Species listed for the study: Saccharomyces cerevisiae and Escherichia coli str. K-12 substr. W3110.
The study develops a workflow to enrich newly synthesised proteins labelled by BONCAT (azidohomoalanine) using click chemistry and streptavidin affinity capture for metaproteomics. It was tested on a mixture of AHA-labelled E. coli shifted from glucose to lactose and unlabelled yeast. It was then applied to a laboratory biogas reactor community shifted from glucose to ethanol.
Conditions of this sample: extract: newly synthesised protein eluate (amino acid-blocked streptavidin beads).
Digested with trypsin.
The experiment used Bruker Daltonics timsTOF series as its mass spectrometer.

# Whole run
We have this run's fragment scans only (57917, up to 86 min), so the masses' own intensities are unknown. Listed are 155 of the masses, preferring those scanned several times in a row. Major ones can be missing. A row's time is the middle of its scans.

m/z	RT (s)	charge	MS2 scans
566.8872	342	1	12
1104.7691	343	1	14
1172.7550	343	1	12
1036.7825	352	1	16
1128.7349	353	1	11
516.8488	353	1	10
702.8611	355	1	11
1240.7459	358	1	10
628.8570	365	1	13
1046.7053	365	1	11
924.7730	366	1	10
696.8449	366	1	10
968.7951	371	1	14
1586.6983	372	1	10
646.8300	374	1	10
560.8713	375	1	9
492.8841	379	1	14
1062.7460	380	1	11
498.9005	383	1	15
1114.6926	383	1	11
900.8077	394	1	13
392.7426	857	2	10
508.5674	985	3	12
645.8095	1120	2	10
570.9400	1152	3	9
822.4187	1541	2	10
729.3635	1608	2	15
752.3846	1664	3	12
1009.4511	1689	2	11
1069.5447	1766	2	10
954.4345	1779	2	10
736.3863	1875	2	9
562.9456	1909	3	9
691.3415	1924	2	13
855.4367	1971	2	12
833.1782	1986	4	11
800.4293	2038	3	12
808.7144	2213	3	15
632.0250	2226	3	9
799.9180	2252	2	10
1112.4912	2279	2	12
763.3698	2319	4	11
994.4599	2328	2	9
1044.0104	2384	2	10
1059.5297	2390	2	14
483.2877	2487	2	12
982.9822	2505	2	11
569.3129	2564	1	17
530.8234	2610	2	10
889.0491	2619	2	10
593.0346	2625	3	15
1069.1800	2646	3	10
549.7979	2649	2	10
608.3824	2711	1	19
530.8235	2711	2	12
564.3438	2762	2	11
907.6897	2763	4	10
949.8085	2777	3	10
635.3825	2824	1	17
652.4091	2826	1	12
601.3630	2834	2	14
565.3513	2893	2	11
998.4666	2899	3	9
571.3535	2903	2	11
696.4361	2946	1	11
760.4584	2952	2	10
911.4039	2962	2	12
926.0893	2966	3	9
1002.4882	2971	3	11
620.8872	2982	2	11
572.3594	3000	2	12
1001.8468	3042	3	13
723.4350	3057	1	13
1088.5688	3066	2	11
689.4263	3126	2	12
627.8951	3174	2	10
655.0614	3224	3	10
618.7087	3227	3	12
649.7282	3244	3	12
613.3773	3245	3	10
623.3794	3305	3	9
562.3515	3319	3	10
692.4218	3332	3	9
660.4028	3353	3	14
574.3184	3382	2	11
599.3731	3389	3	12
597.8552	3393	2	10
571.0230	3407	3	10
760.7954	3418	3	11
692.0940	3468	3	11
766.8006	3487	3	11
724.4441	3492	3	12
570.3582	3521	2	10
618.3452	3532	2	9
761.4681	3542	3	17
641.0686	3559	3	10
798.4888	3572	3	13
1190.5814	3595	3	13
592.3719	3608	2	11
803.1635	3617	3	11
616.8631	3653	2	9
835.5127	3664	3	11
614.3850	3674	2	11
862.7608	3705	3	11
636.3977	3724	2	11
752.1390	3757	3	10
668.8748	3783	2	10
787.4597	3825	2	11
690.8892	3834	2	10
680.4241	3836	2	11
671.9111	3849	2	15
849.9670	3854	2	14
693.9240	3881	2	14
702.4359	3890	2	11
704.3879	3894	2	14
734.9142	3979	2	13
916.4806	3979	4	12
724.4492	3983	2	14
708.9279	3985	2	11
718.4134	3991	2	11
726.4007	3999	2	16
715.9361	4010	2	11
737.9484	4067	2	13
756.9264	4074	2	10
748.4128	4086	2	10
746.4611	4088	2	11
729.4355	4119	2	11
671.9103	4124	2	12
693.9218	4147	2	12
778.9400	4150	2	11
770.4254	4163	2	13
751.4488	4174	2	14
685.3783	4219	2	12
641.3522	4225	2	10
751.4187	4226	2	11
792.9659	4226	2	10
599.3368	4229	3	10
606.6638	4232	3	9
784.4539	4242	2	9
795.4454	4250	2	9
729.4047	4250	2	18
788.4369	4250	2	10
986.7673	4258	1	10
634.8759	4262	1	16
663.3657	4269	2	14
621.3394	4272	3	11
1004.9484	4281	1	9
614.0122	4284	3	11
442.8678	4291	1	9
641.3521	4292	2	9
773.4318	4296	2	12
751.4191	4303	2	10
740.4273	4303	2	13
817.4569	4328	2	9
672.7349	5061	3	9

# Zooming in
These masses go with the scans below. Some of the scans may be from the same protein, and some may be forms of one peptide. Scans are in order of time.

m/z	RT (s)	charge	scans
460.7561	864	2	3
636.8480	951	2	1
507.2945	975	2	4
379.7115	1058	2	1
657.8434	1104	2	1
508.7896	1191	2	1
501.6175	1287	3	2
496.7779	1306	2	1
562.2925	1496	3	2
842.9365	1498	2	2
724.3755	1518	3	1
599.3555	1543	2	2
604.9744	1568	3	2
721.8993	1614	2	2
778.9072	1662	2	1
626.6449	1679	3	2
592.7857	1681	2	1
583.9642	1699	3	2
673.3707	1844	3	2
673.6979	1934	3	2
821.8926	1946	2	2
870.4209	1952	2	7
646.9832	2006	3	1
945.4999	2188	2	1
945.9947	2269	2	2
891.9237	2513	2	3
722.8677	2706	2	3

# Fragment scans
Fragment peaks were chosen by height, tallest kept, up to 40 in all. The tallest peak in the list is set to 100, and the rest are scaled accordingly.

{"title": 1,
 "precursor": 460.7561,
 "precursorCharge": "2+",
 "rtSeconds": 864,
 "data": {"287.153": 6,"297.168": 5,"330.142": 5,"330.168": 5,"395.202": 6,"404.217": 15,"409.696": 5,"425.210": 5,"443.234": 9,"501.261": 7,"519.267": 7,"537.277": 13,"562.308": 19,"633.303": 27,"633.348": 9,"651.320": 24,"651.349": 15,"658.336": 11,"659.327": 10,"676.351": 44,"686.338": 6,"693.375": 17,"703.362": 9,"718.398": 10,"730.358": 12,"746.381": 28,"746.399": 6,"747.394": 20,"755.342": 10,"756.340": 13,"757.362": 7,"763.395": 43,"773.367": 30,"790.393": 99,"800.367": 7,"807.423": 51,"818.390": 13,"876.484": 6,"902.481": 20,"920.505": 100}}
Interpretation: INNTFRR (strong)
Fragment assignments:
693.375,y5+
807.423,y6+
404.217,y6++
746.399,b6+
562.308,y4-NH3+
676.351,y5-NH3+
790.393,y6-NH3+
395.202,y6-H2O++
425.210,b4-H2O+
718.398,a6+
920.505,p+
330.142,internal NNT
519.267,internal NTFR

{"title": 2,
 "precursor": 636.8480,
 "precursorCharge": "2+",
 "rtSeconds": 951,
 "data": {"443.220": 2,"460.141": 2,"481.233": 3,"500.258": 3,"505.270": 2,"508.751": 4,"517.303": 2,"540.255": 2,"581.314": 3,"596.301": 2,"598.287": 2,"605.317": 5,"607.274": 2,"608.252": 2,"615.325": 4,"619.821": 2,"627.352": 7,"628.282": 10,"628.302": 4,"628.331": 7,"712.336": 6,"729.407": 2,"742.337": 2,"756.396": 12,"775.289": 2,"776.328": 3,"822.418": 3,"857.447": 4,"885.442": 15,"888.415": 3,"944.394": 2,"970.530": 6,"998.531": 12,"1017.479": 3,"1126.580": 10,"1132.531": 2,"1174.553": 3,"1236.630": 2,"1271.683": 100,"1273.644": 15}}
Interpretation: RTQQIEELQK (very strong)
Fragment assignments:
517.303,y4+
627.352,b5+
756.396,b6+
885.442,b7+
443.220,b7++
998.531,b8+
1126.580,b9+
857.447,a7+
970.530,a8+
628.331,p-NH3++

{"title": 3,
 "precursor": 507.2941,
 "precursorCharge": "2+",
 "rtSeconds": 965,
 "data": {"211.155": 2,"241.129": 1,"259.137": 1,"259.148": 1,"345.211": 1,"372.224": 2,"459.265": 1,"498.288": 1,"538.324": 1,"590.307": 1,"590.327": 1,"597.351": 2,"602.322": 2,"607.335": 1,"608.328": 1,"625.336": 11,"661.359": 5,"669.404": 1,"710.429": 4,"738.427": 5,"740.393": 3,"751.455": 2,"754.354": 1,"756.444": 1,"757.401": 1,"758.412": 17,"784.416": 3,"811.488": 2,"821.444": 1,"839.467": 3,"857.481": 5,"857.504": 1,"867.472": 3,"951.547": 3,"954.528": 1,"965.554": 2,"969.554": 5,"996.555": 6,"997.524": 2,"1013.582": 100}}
Interpretation: RVPGGASLTR (very strong)
Fragment assignments:
661.359,y7+
758.412,y8+
857.481,y9+
625.336,b7+
738.427,b8+
839.467,b9+
259.137,y2-NH3+
372.224,y3-NH3+
740.393,y8-H2O+
607.335,b7-H2O+
710.429,a8+
498.288,p-H2O++
1013.582,p+

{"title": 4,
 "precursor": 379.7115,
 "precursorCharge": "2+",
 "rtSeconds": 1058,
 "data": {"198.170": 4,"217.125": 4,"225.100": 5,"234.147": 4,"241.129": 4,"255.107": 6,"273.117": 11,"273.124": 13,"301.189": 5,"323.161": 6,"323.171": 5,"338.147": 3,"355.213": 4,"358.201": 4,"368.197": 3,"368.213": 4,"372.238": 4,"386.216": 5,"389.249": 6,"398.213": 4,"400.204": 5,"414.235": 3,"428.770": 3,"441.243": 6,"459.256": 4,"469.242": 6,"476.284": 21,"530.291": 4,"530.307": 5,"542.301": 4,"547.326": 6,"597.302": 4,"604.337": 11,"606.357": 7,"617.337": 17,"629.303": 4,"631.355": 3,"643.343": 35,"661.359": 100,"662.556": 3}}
Interpretation: PGGASLTR (very strong)
Fragment assignments:
389.249,y3+
476.284,y4+
604.337,y6+
661.359,y7+
459.256,y4-NH3+
530.291,y5-NH3+
643.343,y7-H2O+
273.117,internal GGAS

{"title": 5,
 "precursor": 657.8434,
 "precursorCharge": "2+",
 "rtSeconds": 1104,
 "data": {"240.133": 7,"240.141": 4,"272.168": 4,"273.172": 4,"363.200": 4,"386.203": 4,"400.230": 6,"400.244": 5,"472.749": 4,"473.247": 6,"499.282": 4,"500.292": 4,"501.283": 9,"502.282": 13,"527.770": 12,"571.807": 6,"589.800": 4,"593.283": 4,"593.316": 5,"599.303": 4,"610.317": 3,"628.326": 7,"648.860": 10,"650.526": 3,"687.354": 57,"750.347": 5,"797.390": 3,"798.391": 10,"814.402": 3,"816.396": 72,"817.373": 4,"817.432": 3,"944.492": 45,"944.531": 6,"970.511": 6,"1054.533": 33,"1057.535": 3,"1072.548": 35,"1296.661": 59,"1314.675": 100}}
Interpretation: ELQKEWTQPR (very strong)
Fragment assignments:
272.168,y2+
400.230,y3+
501.283,y4+
687.354,y5+
816.396,y6+
944.492,y7+
472.749,y7++
1072.548,y8+
593.316,y9++
499.282,b4+
628.326,b5+
814.402,b6+
798.391,y6-H2O+
1054.533,y8-H2O+
527.770,y8-H2O++
610.317,b5-H2O+
797.390,b6-NH3+
1314.675,p+
386.203,internal QKE

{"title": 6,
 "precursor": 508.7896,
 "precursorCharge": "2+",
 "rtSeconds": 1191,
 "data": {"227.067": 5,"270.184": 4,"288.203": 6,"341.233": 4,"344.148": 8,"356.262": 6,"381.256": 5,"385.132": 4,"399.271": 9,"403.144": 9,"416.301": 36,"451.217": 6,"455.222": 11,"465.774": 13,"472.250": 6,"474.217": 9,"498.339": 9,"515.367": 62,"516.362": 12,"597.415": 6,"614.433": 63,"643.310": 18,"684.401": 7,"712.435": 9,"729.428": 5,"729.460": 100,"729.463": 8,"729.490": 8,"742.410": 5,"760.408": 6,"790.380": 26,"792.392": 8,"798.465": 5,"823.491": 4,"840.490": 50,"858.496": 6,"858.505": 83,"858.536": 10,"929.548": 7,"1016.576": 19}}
Interpretation: SAEDVVKLR (very strong)
Fragment assignments:
288.203,y2+
416.301,y3+
515.367,y4+
614.433,y5+
729.463,y6+
858.505,y7+
929.548,y8+
403.144,b4+
399.271,y3-NH3+
498.339,y4-NH3+
597.415,y5-NH3+
712.435,y6-NH3+
840.490,y7-H2O+
385.132,b4-H2O+
1016.576,p+
344.148,internal EDV

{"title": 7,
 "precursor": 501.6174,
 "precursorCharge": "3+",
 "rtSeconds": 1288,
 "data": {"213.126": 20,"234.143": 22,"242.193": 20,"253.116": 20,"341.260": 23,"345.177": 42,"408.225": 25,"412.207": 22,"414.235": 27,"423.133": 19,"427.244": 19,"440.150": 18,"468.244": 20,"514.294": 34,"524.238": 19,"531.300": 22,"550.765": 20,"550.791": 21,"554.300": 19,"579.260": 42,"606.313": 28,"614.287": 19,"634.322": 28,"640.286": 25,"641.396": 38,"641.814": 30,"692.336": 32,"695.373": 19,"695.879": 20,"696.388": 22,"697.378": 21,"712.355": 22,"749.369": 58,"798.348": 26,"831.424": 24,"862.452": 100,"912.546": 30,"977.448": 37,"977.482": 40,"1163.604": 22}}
Interpretation: LKVGKDLGLTDESK (very strong)
Fragment assignments:
234.143,y2+
579.260,y5+
692.336,y6+
749.369,y7+
862.452,y8+
977.482,y9+
695.373,y13++
341.260,b3+
641.396,b6+
345.177,y3-H2O+
414.235,internal GKDL
695.879,y13++ iso1
696.388,y13++ iso2

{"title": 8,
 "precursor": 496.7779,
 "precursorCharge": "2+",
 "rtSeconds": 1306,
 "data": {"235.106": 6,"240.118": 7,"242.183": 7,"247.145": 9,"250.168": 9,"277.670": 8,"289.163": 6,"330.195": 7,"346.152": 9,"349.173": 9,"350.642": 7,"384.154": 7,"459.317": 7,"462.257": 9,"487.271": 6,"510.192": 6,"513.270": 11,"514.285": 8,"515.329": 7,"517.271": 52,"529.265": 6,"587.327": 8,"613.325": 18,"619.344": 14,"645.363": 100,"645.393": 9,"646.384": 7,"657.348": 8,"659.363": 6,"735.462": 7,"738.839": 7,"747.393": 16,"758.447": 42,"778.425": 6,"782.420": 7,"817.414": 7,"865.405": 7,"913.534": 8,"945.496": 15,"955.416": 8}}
Interpretation: AYIKVNER (weak)
Fragment assignments:
517.271,y4+
645.363,y5+
758.447,y6+
235.106,b2+

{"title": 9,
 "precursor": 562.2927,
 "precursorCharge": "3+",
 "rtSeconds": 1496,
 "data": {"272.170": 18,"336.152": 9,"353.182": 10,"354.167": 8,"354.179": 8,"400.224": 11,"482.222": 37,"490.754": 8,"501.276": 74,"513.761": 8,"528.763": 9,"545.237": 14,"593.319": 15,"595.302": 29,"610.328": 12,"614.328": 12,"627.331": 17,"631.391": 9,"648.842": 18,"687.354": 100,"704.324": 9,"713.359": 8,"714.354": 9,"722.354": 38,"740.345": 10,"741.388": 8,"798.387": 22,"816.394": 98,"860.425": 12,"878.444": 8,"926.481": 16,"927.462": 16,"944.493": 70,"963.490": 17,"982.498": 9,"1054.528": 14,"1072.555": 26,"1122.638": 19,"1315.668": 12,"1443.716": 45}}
Against scan 5, the neutral mass is about 370.18 Da heavier. Recurring here: scan 5's y2+, y3+, y4+, y5+, y6+, y7+, y8+ and y9++.
Interpretation: QIEELQKEWTQPR (very strong)
Fragment assignments:
272.170,y2+
400.224,y3+
501.276,y4+
687.354,y5+
816.394,y6+
944.493,y7+
1072.555,y8+
593.319,y9++
1443.716,y11+
722.354,y11++
741.388,b6+
798.387,y6-H2O+
926.481,y7-H2O+
927.462,y7-NH3+
1054.528,y8-H2O+
648.842,y10-H2O++
713.359,y11-H2O++
353.182,b3-H2O+
354.167,b3-NH3+
482.222,b4-H2O+
595.302,b5-H2O+
490.754,b8-H2O++
545.237,internal EWTQ

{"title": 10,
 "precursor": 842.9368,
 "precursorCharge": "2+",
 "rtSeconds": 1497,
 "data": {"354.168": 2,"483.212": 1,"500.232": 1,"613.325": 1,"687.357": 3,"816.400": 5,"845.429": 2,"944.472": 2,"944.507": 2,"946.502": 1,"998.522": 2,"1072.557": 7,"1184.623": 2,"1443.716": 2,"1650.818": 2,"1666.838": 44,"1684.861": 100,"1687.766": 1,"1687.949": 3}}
Same neutral mass as scan 9, in a different charge state and at about the same time. Shared peaks include scan 9's y5+, y6+, y7+, y8+ and y11+.
Interpretation: QIEELQKEWTQPR (strong)
Fragment assignments:
687.357,y5+
816.400,y6+
944.507,y7+
1072.557,y8+
1443.716,y11+
500.232,b4+
613.325,b5+
998.522,b8+
354.168,b3-NH3+
483.212,b4-NH3+
1684.861,p+

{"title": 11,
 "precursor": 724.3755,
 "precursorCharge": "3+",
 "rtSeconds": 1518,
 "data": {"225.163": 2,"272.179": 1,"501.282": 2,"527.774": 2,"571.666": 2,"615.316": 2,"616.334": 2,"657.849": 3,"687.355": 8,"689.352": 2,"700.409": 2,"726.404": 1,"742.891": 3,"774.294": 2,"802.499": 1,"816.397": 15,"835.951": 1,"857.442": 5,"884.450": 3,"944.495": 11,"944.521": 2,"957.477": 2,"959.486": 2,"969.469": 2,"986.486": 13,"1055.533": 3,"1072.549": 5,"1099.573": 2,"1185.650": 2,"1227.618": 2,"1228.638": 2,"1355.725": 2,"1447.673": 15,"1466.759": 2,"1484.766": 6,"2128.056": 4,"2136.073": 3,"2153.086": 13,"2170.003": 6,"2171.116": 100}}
Compared with scan 10, the neutral mass is about 486.25 Da heavier. Recurring here: that scan's y5+, y6+, y7+ and y8+. Moved by the same mass: scan 10's b4+ to 986.486 (b8+ here), b5+ to 1099.573 (b9+ here), b8+ to 1484.766 (b12+ here).
Interpretation: TRTQQIEELQKEWTQPR (very strong)
Fragment assignments:
501.282,y4+
687.355,y5+
816.397,y6+
944.495,y7+
1072.549,y8+
1185.650,y9+
657.849,y10++
957.477,y15++
615.316,b5+
857.442,b7+
986.486,b8+
1099.573,b9+
1227.618,b10+
1355.725,b11+
1484.766,b12+
742.891,b12++
1055.533,y8-NH3+
527.774,y8-H2O++
969.469,b8-NH3+
1466.759,b12-H2O+
2171.116,p+

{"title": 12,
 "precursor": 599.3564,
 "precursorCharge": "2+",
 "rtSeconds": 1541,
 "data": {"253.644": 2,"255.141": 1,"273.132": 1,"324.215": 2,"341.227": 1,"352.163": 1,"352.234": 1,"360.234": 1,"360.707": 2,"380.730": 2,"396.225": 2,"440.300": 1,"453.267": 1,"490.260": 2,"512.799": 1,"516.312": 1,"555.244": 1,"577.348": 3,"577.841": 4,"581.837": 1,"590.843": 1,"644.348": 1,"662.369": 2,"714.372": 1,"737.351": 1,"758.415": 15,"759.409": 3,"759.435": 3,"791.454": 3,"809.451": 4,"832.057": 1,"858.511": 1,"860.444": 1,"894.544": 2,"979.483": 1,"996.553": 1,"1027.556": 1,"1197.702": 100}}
Interpretation: ALRVPGGASLTR (moderate)
Fragment assignments:
758.415,y8+
341.227,b3+
440.300,b4+
809.451,b9+
644.348,y7-NH3+
996.553,y10-NH3+
577.348,b6-NH3+
791.454,b9-H2O+
396.225,b9-H2O++
453.267,b10-NH3++
590.843,p-NH3++
1197.702,p+

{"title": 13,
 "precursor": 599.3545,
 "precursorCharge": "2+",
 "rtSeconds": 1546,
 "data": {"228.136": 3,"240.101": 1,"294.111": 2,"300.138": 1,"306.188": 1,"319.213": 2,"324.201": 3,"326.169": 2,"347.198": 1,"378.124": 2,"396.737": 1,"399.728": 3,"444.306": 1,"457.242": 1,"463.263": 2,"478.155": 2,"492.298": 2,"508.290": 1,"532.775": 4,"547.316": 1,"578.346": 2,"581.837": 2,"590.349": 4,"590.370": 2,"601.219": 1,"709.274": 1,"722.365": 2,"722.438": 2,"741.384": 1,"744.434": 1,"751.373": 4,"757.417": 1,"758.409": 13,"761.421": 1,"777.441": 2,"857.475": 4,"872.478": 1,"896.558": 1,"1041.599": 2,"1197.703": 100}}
Interpretation: ALRVPGGASLTR (strong)
Fragment assignments:
547.316,y5+
758.409,y8+
857.475,y9+
722.438,b8+
741.384,y8-NH3+
324.201,b3-NH3+
590.349,p-H2O++
1197.703,p+

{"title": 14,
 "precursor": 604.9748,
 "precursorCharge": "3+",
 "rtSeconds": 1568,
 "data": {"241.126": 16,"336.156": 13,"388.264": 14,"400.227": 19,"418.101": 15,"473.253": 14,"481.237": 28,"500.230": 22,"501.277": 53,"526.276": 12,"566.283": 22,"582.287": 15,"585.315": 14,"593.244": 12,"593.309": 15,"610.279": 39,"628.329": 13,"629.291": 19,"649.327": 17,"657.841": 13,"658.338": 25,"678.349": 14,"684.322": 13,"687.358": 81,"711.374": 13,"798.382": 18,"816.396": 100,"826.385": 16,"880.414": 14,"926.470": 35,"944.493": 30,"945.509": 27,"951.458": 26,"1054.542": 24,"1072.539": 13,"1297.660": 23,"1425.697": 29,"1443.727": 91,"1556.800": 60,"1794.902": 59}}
Relative to scan 10, the neutral mass is about 128.04 Da heavier. Shared peaks include that scan's y5+, y6+, y7+, y8+ and y11+.
Interpretation: QQIEELQKEWTQPR (very strong)
Fragment assignments:
400.227,y3+
501.277,y4+
687.358,y5+
816.396,y6+
944.493,y7+
1072.539,y8+
657.841,y10++
1443.727,y11+
1556.800,y12+
798.382,y6-H2O+
1054.542,y8-H2O+
1297.660,y10-NH3+
649.327,y10-NH3++
1425.697,y11-H2O+
481.237,b4-H2O+
610.279,b5-H2O+
500.230,internal QIEE

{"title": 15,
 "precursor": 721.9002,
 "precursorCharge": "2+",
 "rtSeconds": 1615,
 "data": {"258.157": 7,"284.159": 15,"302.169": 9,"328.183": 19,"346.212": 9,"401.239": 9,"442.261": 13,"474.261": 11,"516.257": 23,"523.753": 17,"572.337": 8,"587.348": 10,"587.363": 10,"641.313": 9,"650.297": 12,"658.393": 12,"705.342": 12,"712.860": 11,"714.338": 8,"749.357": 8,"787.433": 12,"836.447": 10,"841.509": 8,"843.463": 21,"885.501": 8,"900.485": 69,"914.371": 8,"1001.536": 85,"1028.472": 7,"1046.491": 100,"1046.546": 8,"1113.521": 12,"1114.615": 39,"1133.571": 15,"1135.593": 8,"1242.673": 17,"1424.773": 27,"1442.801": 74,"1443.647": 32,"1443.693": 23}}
Interpretation: SLGALTGGQALQQAK (very strong)
Fragment assignments:
346.212,y3+
474.261,y4+
587.348,y5+
658.393,y6+
843.463,y8+
900.485,y9+
1001.536,y10+
1114.615,y11+
1242.673,y13+
442.261,b5+

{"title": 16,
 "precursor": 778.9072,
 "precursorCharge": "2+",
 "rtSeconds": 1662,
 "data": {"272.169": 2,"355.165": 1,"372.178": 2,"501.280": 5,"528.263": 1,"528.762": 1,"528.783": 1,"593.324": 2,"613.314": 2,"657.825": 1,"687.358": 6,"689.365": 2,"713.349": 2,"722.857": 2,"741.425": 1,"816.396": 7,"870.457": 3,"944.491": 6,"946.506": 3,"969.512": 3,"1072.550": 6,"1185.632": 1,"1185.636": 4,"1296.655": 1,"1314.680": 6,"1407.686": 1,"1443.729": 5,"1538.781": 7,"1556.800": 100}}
Relative to scan 9, the neutral mass is about 128.06 Da lighter. Recurring here: that scan's y2+, y4+, y5+, y6+, y7+, y8+, y9++ and y11+.
Interpretation: IEELQKEWTQPR (very strong)
Fragment assignments:
272.169,y2+
501.280,y4+
687.358,y5+
816.396,y6+
944.491,y7+
1072.550,y8+
1185.636,y9+
593.324,y9++
1314.680,y10+
1443.729,y11+
372.178,b3+
613.314,b5+
741.425,b6+
870.457,b7+
528.762,b8++
528.263,y8-NH3++
1296.655,y10-H2O+
713.349,y11-H2O++
1556.800,p+

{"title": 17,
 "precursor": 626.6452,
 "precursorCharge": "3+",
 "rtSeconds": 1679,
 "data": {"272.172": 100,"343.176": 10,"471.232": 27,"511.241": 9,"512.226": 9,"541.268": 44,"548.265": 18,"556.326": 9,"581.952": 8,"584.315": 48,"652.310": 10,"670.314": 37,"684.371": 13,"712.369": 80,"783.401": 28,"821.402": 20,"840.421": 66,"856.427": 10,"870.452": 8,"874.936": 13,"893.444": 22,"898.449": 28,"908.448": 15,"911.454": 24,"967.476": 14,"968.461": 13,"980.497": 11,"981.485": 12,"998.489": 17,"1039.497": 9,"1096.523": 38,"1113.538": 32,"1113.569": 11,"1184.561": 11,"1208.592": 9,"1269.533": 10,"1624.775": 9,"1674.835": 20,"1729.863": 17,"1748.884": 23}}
Interpretation: RADQIQWS(-18.01)AGIEPGDPR (strong)
Fragment assignments:
272.172,y2+
541.268,y5+
670.314,y6+
783.401,y7+
840.421,y8+
911.454,y9+
980.497,y10+
343.176,b3+
471.232,b4+
584.315,b5+
712.369,b6+
898.449,b7+
967.476,b8+
548.265,b10++
652.310,y6-H2O+
893.444,y9-H2O+
511.241,b9-NH3++
870.452,a7+

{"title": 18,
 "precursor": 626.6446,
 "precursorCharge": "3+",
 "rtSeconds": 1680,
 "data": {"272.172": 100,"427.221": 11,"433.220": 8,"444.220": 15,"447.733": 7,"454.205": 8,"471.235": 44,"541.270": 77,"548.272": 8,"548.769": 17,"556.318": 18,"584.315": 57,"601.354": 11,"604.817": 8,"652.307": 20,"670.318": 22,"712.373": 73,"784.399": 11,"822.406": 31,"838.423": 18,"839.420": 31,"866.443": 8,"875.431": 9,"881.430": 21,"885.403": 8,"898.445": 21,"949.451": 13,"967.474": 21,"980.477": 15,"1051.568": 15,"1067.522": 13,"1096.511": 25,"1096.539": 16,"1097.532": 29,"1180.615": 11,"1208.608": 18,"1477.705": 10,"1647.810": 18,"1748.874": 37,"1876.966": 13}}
Same precursor as scan 17 and at about the same time. Recurring here: scan 17's b6+, b7+, b8+, b10++, y2+, y5+, y6+ and y10+.
Interpretation: RADQIQWS(-18.01)AGIEPGDPR (moderate)
Fragment assignments:
272.172,y2+
444.220,y4+
541.270,y5+
670.318,y6+
980.477,y10+
471.235,b4+
584.315,b5+
712.373,b6+
898.445,b7+
967.474,b8+
548.272,b10++
1208.608,b11+
604.817,b11++
652.307,y6-H2O+
822.406,y8-H2O+
454.205,b4-NH3+
881.430,b7-NH3+
949.451,b8-H2O+
556.318,a5+
1180.615,a11+

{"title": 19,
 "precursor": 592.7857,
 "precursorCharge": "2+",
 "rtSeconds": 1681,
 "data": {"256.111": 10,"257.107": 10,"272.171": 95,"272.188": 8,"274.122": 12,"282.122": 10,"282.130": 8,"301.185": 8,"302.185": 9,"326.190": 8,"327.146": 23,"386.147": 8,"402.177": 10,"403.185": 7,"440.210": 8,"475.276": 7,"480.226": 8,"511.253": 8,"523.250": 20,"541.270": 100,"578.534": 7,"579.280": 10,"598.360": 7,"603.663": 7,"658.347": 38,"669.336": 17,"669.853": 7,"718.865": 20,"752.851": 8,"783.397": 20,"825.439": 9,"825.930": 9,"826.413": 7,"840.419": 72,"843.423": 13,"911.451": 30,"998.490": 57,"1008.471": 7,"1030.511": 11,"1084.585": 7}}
Compared with scan 17, the neutral mass is about 693.36 Da lighter. The peaks in common include that scan's y2+, y5+, y7+, y8+ and y9+. Moved by the same mass: that scan's b8+ to 274.122 (b2+ here).
Interpretation: WSAGIEPGDPR (very strong)
Fragment assignments:
272.171,y2+
541.270,y5+
783.397,y7+
840.419,y8+
911.451,y9+
998.490,y10+
274.122,b2+
402.177,b4+
256.111,b2-H2O+
327.146,b3-H2O+

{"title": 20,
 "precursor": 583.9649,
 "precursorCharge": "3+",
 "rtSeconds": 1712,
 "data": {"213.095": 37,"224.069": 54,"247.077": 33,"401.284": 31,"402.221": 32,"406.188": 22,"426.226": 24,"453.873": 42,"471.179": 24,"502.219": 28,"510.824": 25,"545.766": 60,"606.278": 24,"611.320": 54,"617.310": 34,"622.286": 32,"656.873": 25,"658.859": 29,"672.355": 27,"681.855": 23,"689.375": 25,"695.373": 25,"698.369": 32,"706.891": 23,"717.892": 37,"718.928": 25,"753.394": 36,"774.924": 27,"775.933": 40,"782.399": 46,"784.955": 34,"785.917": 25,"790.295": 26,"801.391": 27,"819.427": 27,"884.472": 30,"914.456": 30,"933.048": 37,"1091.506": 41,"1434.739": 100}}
Interpretation: WEGITRPYSAEDVVK (strong)
Fragment assignments:
689.375,y12++
1434.739,y13+
717.892,y13++
782.399,y14++
545.766,b9++

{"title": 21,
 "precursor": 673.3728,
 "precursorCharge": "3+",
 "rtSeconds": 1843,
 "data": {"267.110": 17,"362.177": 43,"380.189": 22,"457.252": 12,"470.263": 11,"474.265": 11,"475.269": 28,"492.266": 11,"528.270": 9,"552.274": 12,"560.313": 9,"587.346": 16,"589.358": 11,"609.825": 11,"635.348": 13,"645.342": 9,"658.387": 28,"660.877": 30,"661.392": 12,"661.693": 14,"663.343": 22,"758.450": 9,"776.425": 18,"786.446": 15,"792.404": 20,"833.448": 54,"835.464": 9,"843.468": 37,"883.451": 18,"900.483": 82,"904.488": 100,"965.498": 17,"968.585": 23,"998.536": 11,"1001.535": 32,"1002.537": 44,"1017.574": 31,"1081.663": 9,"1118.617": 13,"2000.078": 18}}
Against scan 15, this peptide measures about 575.31 Da heavier. Shared peaks include that scan's y4+, y5+, y6+, y8+, y9+ and y10+. Shifted by that mass: scan 15's b5+ to 1017.574 (b10+ here).
Interpretation: KGYINSLGALTGGQALQQAK (very strong)
Fragment assignments:
474.265,y4+
587.346,y5+
658.387,y6+
786.446,y7+
843.468,y8+
900.483,y9+
1001.535,y10+
835.464,y17++
663.343,b6+
776.425,b7+
833.448,b8+
904.488,b9+
1017.574,b10+
1118.617,b11+
883.451,y9-NH3+
492.266,y10-H2O++
635.348,a6+

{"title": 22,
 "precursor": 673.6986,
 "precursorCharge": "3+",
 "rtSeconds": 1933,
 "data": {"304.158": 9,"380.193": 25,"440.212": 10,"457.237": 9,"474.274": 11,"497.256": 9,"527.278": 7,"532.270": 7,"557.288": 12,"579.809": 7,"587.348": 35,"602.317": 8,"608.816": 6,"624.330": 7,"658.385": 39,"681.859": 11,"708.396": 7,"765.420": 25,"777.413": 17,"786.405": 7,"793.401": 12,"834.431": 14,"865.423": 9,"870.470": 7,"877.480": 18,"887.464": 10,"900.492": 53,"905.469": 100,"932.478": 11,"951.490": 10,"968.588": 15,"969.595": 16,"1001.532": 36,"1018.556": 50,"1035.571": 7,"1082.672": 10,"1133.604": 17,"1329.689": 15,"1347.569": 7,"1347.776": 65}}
Against scan 21, the neutral mass is about 0.98 Da heavier. The peaks in common include that scan's y5+, y6+, y9+ and y10+. Shifted by that mass: scan 21's b7+ to 777.413, b8+ to 834.431, b9+ to 905.469, b10+ to 1018.556.
Interpretation: KGYIN(+0.98)SLGALTGGQALQQAK (moderate)
Fragment assignments:
587.348,y5+
658.385,y6+
900.492,y9+
1001.532,y10+
777.413,b7+
834.431,b8+
905.469,b9+
1018.556,b10+
457.237,y4-NH3+
887.464,b9-H2O+
579.809,b12-H2O++
608.816,b13-NH3++
877.480,a9+

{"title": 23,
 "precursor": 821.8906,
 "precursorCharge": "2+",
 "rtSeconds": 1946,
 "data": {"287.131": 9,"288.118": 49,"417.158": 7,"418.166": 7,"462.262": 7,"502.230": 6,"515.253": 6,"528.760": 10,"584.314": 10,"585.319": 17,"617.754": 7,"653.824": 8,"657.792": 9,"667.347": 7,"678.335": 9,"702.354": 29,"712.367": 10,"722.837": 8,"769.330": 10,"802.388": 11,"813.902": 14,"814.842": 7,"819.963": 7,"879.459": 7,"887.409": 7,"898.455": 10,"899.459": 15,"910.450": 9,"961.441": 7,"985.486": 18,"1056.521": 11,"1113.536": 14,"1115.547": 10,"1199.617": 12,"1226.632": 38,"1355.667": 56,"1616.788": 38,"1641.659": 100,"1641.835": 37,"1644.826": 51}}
Relative to scan 17, this peptide measures about 235.15 Da lighter. Recurring here: scan 17's b5+, b6+ and b7+.
Interpretation: RADQIQWSAGIEPGD (very strong)
Fragment assignments:
288.118,y3+
417.158,y4+
584.314,b5+
712.367,b6+
898.455,b7+
985.486,b8+
1056.521,b9+
528.760,b9++
1113.536,b10+
1226.632,b11+
1355.667,b12+
678.335,b12++

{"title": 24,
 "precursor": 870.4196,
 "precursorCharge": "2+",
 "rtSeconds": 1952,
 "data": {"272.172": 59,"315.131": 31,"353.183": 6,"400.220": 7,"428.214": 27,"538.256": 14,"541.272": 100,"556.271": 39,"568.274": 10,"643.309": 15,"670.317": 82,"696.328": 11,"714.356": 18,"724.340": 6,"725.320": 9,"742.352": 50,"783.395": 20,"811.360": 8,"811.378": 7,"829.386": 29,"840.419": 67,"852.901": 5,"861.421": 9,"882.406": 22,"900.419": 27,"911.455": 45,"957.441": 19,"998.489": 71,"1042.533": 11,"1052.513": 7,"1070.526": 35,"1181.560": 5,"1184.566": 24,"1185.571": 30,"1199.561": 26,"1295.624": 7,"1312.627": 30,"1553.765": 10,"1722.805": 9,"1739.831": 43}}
Compared with scan 19, this peptide measures about 555.27 Da heavier. Shared peaks include that scan's y2+, y5+, y7+, y8+, y9+ and y10+. Moved by the same mass: scan 19's b2+ to 829.386 (b7+ here), b4+ to 957.441 (b9+ here).
Interpretation: ADQIQWSAGIEPGDPR (very strong)
Fragment assignments:
272.172,y2+
541.272,y5+
670.317,y6+
783.395,y7+
840.419,y8+
911.455,y9+
998.489,y10+
1184.566,y11+
1312.627,y12+
1553.765,y14+
315.131,b3+
428.214,b4+
556.271,b5+
742.352,b6+
829.386,b7+
900.419,b8+
957.441,b9+
1070.526,b10+
1199.561,b11+
538.256,b5-H2O+
724.340,b6-H2O+
725.320,b6-NH3+
811.378,b7-H2O+
882.406,b8-H2O+
1052.513,b10-H2O+
1181.560,b11-H2O+
400.220,a4+
714.356,a6+
1042.533,a10+
861.421,p-H2O++
1739.831,p+
1185.571,y11+ iso1

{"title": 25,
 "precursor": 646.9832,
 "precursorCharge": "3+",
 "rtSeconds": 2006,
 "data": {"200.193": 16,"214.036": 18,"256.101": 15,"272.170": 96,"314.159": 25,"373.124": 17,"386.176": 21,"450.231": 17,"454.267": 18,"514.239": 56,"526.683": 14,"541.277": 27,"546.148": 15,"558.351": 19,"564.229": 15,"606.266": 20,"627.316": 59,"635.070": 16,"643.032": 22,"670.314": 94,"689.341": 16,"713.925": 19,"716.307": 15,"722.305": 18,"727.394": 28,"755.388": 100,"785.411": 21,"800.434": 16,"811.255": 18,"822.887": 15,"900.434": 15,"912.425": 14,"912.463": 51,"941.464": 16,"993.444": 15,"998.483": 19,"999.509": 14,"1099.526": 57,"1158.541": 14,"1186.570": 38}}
Against scan 17, the neutral mass is about 61.01 Da heavier. The peaks in common include that scan's y2+, y5+ and y6+.
Interpretation: (+43.01)-RADQIQWSAGIEPGDPR (strong)
Fragment assignments:
272.170,y2+
541.277,y5+
670.314,y6+
998.483,y10+
386.176,b3+
514.239,b4+
627.316,b5+
314.159,b5++
755.388,b6+
941.464,b7+
1099.526,b9+

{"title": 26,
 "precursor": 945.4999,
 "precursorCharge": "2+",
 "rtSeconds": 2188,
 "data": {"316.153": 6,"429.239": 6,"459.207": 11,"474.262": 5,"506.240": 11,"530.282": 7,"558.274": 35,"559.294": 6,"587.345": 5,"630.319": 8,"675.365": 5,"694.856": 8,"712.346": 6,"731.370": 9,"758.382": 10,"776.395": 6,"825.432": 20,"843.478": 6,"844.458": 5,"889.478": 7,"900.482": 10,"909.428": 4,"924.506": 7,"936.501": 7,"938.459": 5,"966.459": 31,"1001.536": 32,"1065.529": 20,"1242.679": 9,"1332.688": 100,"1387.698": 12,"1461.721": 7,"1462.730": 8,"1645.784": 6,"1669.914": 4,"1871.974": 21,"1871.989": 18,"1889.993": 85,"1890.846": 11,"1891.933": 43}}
Compared with scan 21, the neutral mass is about 128.11 Da lighter. Shared peaks include that scan's y4+, y5+, y8+, y9+ and y10+. Moved by the same mass: scan 21's b10+ to 889.478 (b9+ here).
Interpretation: GYINSLGALTGGQALQQAK (strong)
Fragment assignments:
474.262,y4+
587.345,y5+
843.478,y8+
900.482,y9+
1001.536,y10+
1242.679,y13+
1669.914,y17+
776.395,b8+
889.478,b9+
630.319,b6-H2O+
758.382,b8-H2O+
936.501,p-H2O++
Likely interfering peptide: VTDIEPGLVGGTEFSNVR (2+), giving b5+ 558.274, b7+ 712.346, b8+ 825.432, b9+ 924.506, y9+ 966.459, y10+ 1065.529, y13+ 1332.688

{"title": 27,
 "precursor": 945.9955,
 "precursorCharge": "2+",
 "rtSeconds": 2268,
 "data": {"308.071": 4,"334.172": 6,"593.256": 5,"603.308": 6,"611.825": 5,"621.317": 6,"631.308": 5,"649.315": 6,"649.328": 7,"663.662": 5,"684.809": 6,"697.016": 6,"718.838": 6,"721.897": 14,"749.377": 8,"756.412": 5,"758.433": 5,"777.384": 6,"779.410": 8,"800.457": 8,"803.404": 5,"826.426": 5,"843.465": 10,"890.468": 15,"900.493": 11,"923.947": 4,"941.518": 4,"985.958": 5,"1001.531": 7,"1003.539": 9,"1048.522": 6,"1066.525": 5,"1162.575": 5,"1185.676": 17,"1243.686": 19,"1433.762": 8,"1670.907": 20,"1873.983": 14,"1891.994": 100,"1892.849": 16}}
Relative to scan 26, the neutral mass is about 0.99 Da heavier. Shared peaks include scan 26's y8+, y9+ and y10+. Shifted by that mass: scan 26's b8+ to 777.384, b9+ to 890.468, y17+ to 1670.907.
Interpretation: GYIN(+0.98)SLGALTGGQALQQAK (very strong)
Fragment assignments:
843.465,y8+
900.493,y9+
1001.531,y10+
1185.676,y12+
721.897,y15++
779.410,y16++
1670.907,y17+
334.172,b3+
649.315,b6+
777.384,b8+
890.468,b9+
1048.522,b11+
826.426,y8-NH3+
631.308,b6-H2O+
621.317,a6+
749.377,a8+

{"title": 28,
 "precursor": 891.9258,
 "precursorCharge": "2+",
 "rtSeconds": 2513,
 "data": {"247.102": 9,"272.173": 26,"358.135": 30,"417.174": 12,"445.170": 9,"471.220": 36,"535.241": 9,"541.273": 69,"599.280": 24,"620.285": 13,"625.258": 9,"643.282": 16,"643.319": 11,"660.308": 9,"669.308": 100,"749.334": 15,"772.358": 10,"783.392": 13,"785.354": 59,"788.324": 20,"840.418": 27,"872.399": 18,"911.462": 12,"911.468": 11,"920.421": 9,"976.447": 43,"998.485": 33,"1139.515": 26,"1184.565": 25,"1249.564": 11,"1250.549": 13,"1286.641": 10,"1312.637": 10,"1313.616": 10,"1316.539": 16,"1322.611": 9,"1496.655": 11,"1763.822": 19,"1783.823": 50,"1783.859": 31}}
Against scan 24, this peptide measures about 43.01 Da heavier. Recurring here: scan 24's y2+, y5+, y7+, y8+, y9+, y10+, y11+ and y12+. Moved by the same mass: scan 24's b3+ to 358.135, b4+ to 471.220, b5+ to 599.280, b6+ to 785.354, b7+ to 872.399.
Interpretation: (+43.01)-ADQIQWSAGIEPGDPR (strong)
Fragment assignments:
272.173,y2+
541.273,y5+
783.392,y7+
840.418,y8+
911.462,y9+
998.485,y10+
1184.565,y11+
1312.637,y12+
358.135,b3+
471.220,b4+
599.280,b5+
785.354,b6+
872.399,b7+
1322.611,b12-NH3+

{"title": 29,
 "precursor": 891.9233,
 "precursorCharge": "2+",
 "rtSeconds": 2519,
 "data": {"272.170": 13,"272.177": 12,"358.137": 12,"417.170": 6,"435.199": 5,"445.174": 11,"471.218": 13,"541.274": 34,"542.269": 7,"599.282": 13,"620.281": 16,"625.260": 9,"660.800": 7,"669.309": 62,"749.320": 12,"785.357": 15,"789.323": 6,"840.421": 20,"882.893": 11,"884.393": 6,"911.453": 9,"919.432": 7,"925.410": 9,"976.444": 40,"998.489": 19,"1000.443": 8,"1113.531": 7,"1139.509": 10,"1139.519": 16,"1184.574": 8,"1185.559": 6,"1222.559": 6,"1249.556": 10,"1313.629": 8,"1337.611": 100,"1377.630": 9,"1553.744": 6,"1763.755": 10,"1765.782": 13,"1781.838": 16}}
The same precursor as scan 28 and at about the same time. The peaks in common include that scan's b5+, b6+, y2+, y5+, y8+, y9+, y10+ and y11+.
Interpretation: (+43.01)-ADQIQWSAGIEPGDPR (strong)
Fragment assignments:
272.170,y2+
541.274,y5+
840.421,y8+
911.453,y9+
998.489,y10+
1184.574,y11+
1553.744,y14+
358.137,b3+
471.218,b4+
599.282,b5+
785.357,b6+
1000.443,b9+
1113.531,b10+
925.410,b8-H2O+

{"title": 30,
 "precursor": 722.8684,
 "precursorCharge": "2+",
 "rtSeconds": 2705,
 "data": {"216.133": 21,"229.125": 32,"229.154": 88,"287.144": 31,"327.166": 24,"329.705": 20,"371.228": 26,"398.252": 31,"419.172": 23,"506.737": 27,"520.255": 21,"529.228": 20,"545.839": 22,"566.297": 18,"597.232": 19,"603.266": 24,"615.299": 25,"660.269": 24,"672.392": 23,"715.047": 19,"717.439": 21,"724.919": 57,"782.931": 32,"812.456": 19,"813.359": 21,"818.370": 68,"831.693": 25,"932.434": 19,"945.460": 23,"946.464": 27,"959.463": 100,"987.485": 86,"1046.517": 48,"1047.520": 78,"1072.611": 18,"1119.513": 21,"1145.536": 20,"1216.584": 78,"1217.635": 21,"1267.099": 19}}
Interpretation: DLGLTDESKWAPL (very strong)
Fragment assignments:
229.154,y2+
945.460,y8+
1046.517,y9+
615.299,b6+
959.463,b9+
1145.536,b10+
1216.584,b11+
813.359,b8-H2O+
946.464,y8+ iso1

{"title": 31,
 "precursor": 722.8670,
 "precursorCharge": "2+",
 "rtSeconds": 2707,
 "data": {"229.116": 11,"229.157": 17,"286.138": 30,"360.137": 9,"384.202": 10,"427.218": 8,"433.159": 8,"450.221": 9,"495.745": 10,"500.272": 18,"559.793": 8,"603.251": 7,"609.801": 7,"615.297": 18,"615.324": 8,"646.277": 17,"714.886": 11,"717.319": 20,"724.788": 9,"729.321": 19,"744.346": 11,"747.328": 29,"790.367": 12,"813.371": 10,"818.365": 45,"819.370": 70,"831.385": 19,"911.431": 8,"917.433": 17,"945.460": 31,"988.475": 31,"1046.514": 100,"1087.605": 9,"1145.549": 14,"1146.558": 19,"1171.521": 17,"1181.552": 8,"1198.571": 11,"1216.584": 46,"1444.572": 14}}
The same precursor as scan 30 and at about the same time. Recurring here: that scan's b6+, b10+, b11+, y2+, y8+ and y9+.
Interpretation: DLGLTDESKWAPL (very strong)
Fragment assignments:
229.157,y2+
945.460,y8+
1046.514,y9+
229.116,b2+
286.138,b3+
500.272,b5+
615.297,b6+
744.346,b7+
831.385,b8+
1145.549,b10+
1216.584,b11+
813.371,b8-H2O+
1198.571,b11-H2O+
433.159,internal TDES
1146.558,b10+ iso1

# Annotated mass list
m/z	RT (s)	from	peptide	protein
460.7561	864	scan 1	INNTFRR	aceA
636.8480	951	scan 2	RTQQIEELQK	aceA
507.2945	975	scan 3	RVPGGASLTR	aspS
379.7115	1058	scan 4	PGGASLTR	aspS
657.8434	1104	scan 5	ELQKEWTQPR	aceA
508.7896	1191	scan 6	SAEDVVKLR	aceA
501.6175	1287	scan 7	LKVGKDLGLTDESK	aspS
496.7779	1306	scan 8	AYIKVNER (only a guess)	aspS, if the peptide is right
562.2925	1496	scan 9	QIEELQKEWTQPR	aceA
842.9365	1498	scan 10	QIEELQKEWTQPR	aceA
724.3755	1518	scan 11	TRTQQIEELQKEWTQPR	aceA
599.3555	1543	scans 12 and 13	ALRVPGGASLTR	aspS
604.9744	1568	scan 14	QQIEELQKEWTQPR	aceA
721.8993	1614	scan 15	SLGALTGGQALQQAK	aceA
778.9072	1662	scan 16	IEELQKEWTQPR	aceA
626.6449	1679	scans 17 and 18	RADQIQWS(-18.01)AGIEPGDPR	aceA
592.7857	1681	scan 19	WSAGIEPGDPR	aceA
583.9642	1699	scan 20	WEGITRPYSAEDVVK	aceA
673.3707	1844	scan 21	KGYINSLGALTGGQALQQAK	aceA
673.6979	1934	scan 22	KGYIN(+0.98)SLGALTGGQALQQAK (uncertain)	aceA, if the peptide is right
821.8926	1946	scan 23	RADQIQWSAGIEPGD	aceA
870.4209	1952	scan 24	ADQIQWSAGIEPGDPR	aceA
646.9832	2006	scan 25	(+43.01)-RADQIQWSAGIEPGDPR	aceA
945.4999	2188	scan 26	GYINSLGALTGGQALQQAK	aceA
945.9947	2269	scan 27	GYIN(+0.98)SLGALTGGQALQQAK	aceA
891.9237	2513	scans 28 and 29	(+43.01)-ADQIQWSAGIEPGDPR	aceA
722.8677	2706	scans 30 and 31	DLGLTDESKWAPL	aspS

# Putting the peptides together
- Scans 1, 2, 5, 6, 9, 10, 11, 14, 15, 16, 17, 19, 20, 21, 23, 24, 25, 26, 27, 28 and 29: 16 peptides of Isocitrate lyase (aceA, P0A9G6). These scans cover residues 3-36, 63-82 and 124-146 of its 434 residues. Scans 18 and 22 may belong here too.
- Scans 3, 4, 7, 13, 30 and 31: 5 peptides of Aspartate--tRNA ligase (aspS, P21889). These scans cover residues 320-331 and 411-428 of its 590 residues. Scans 8 and 12 may belong here too.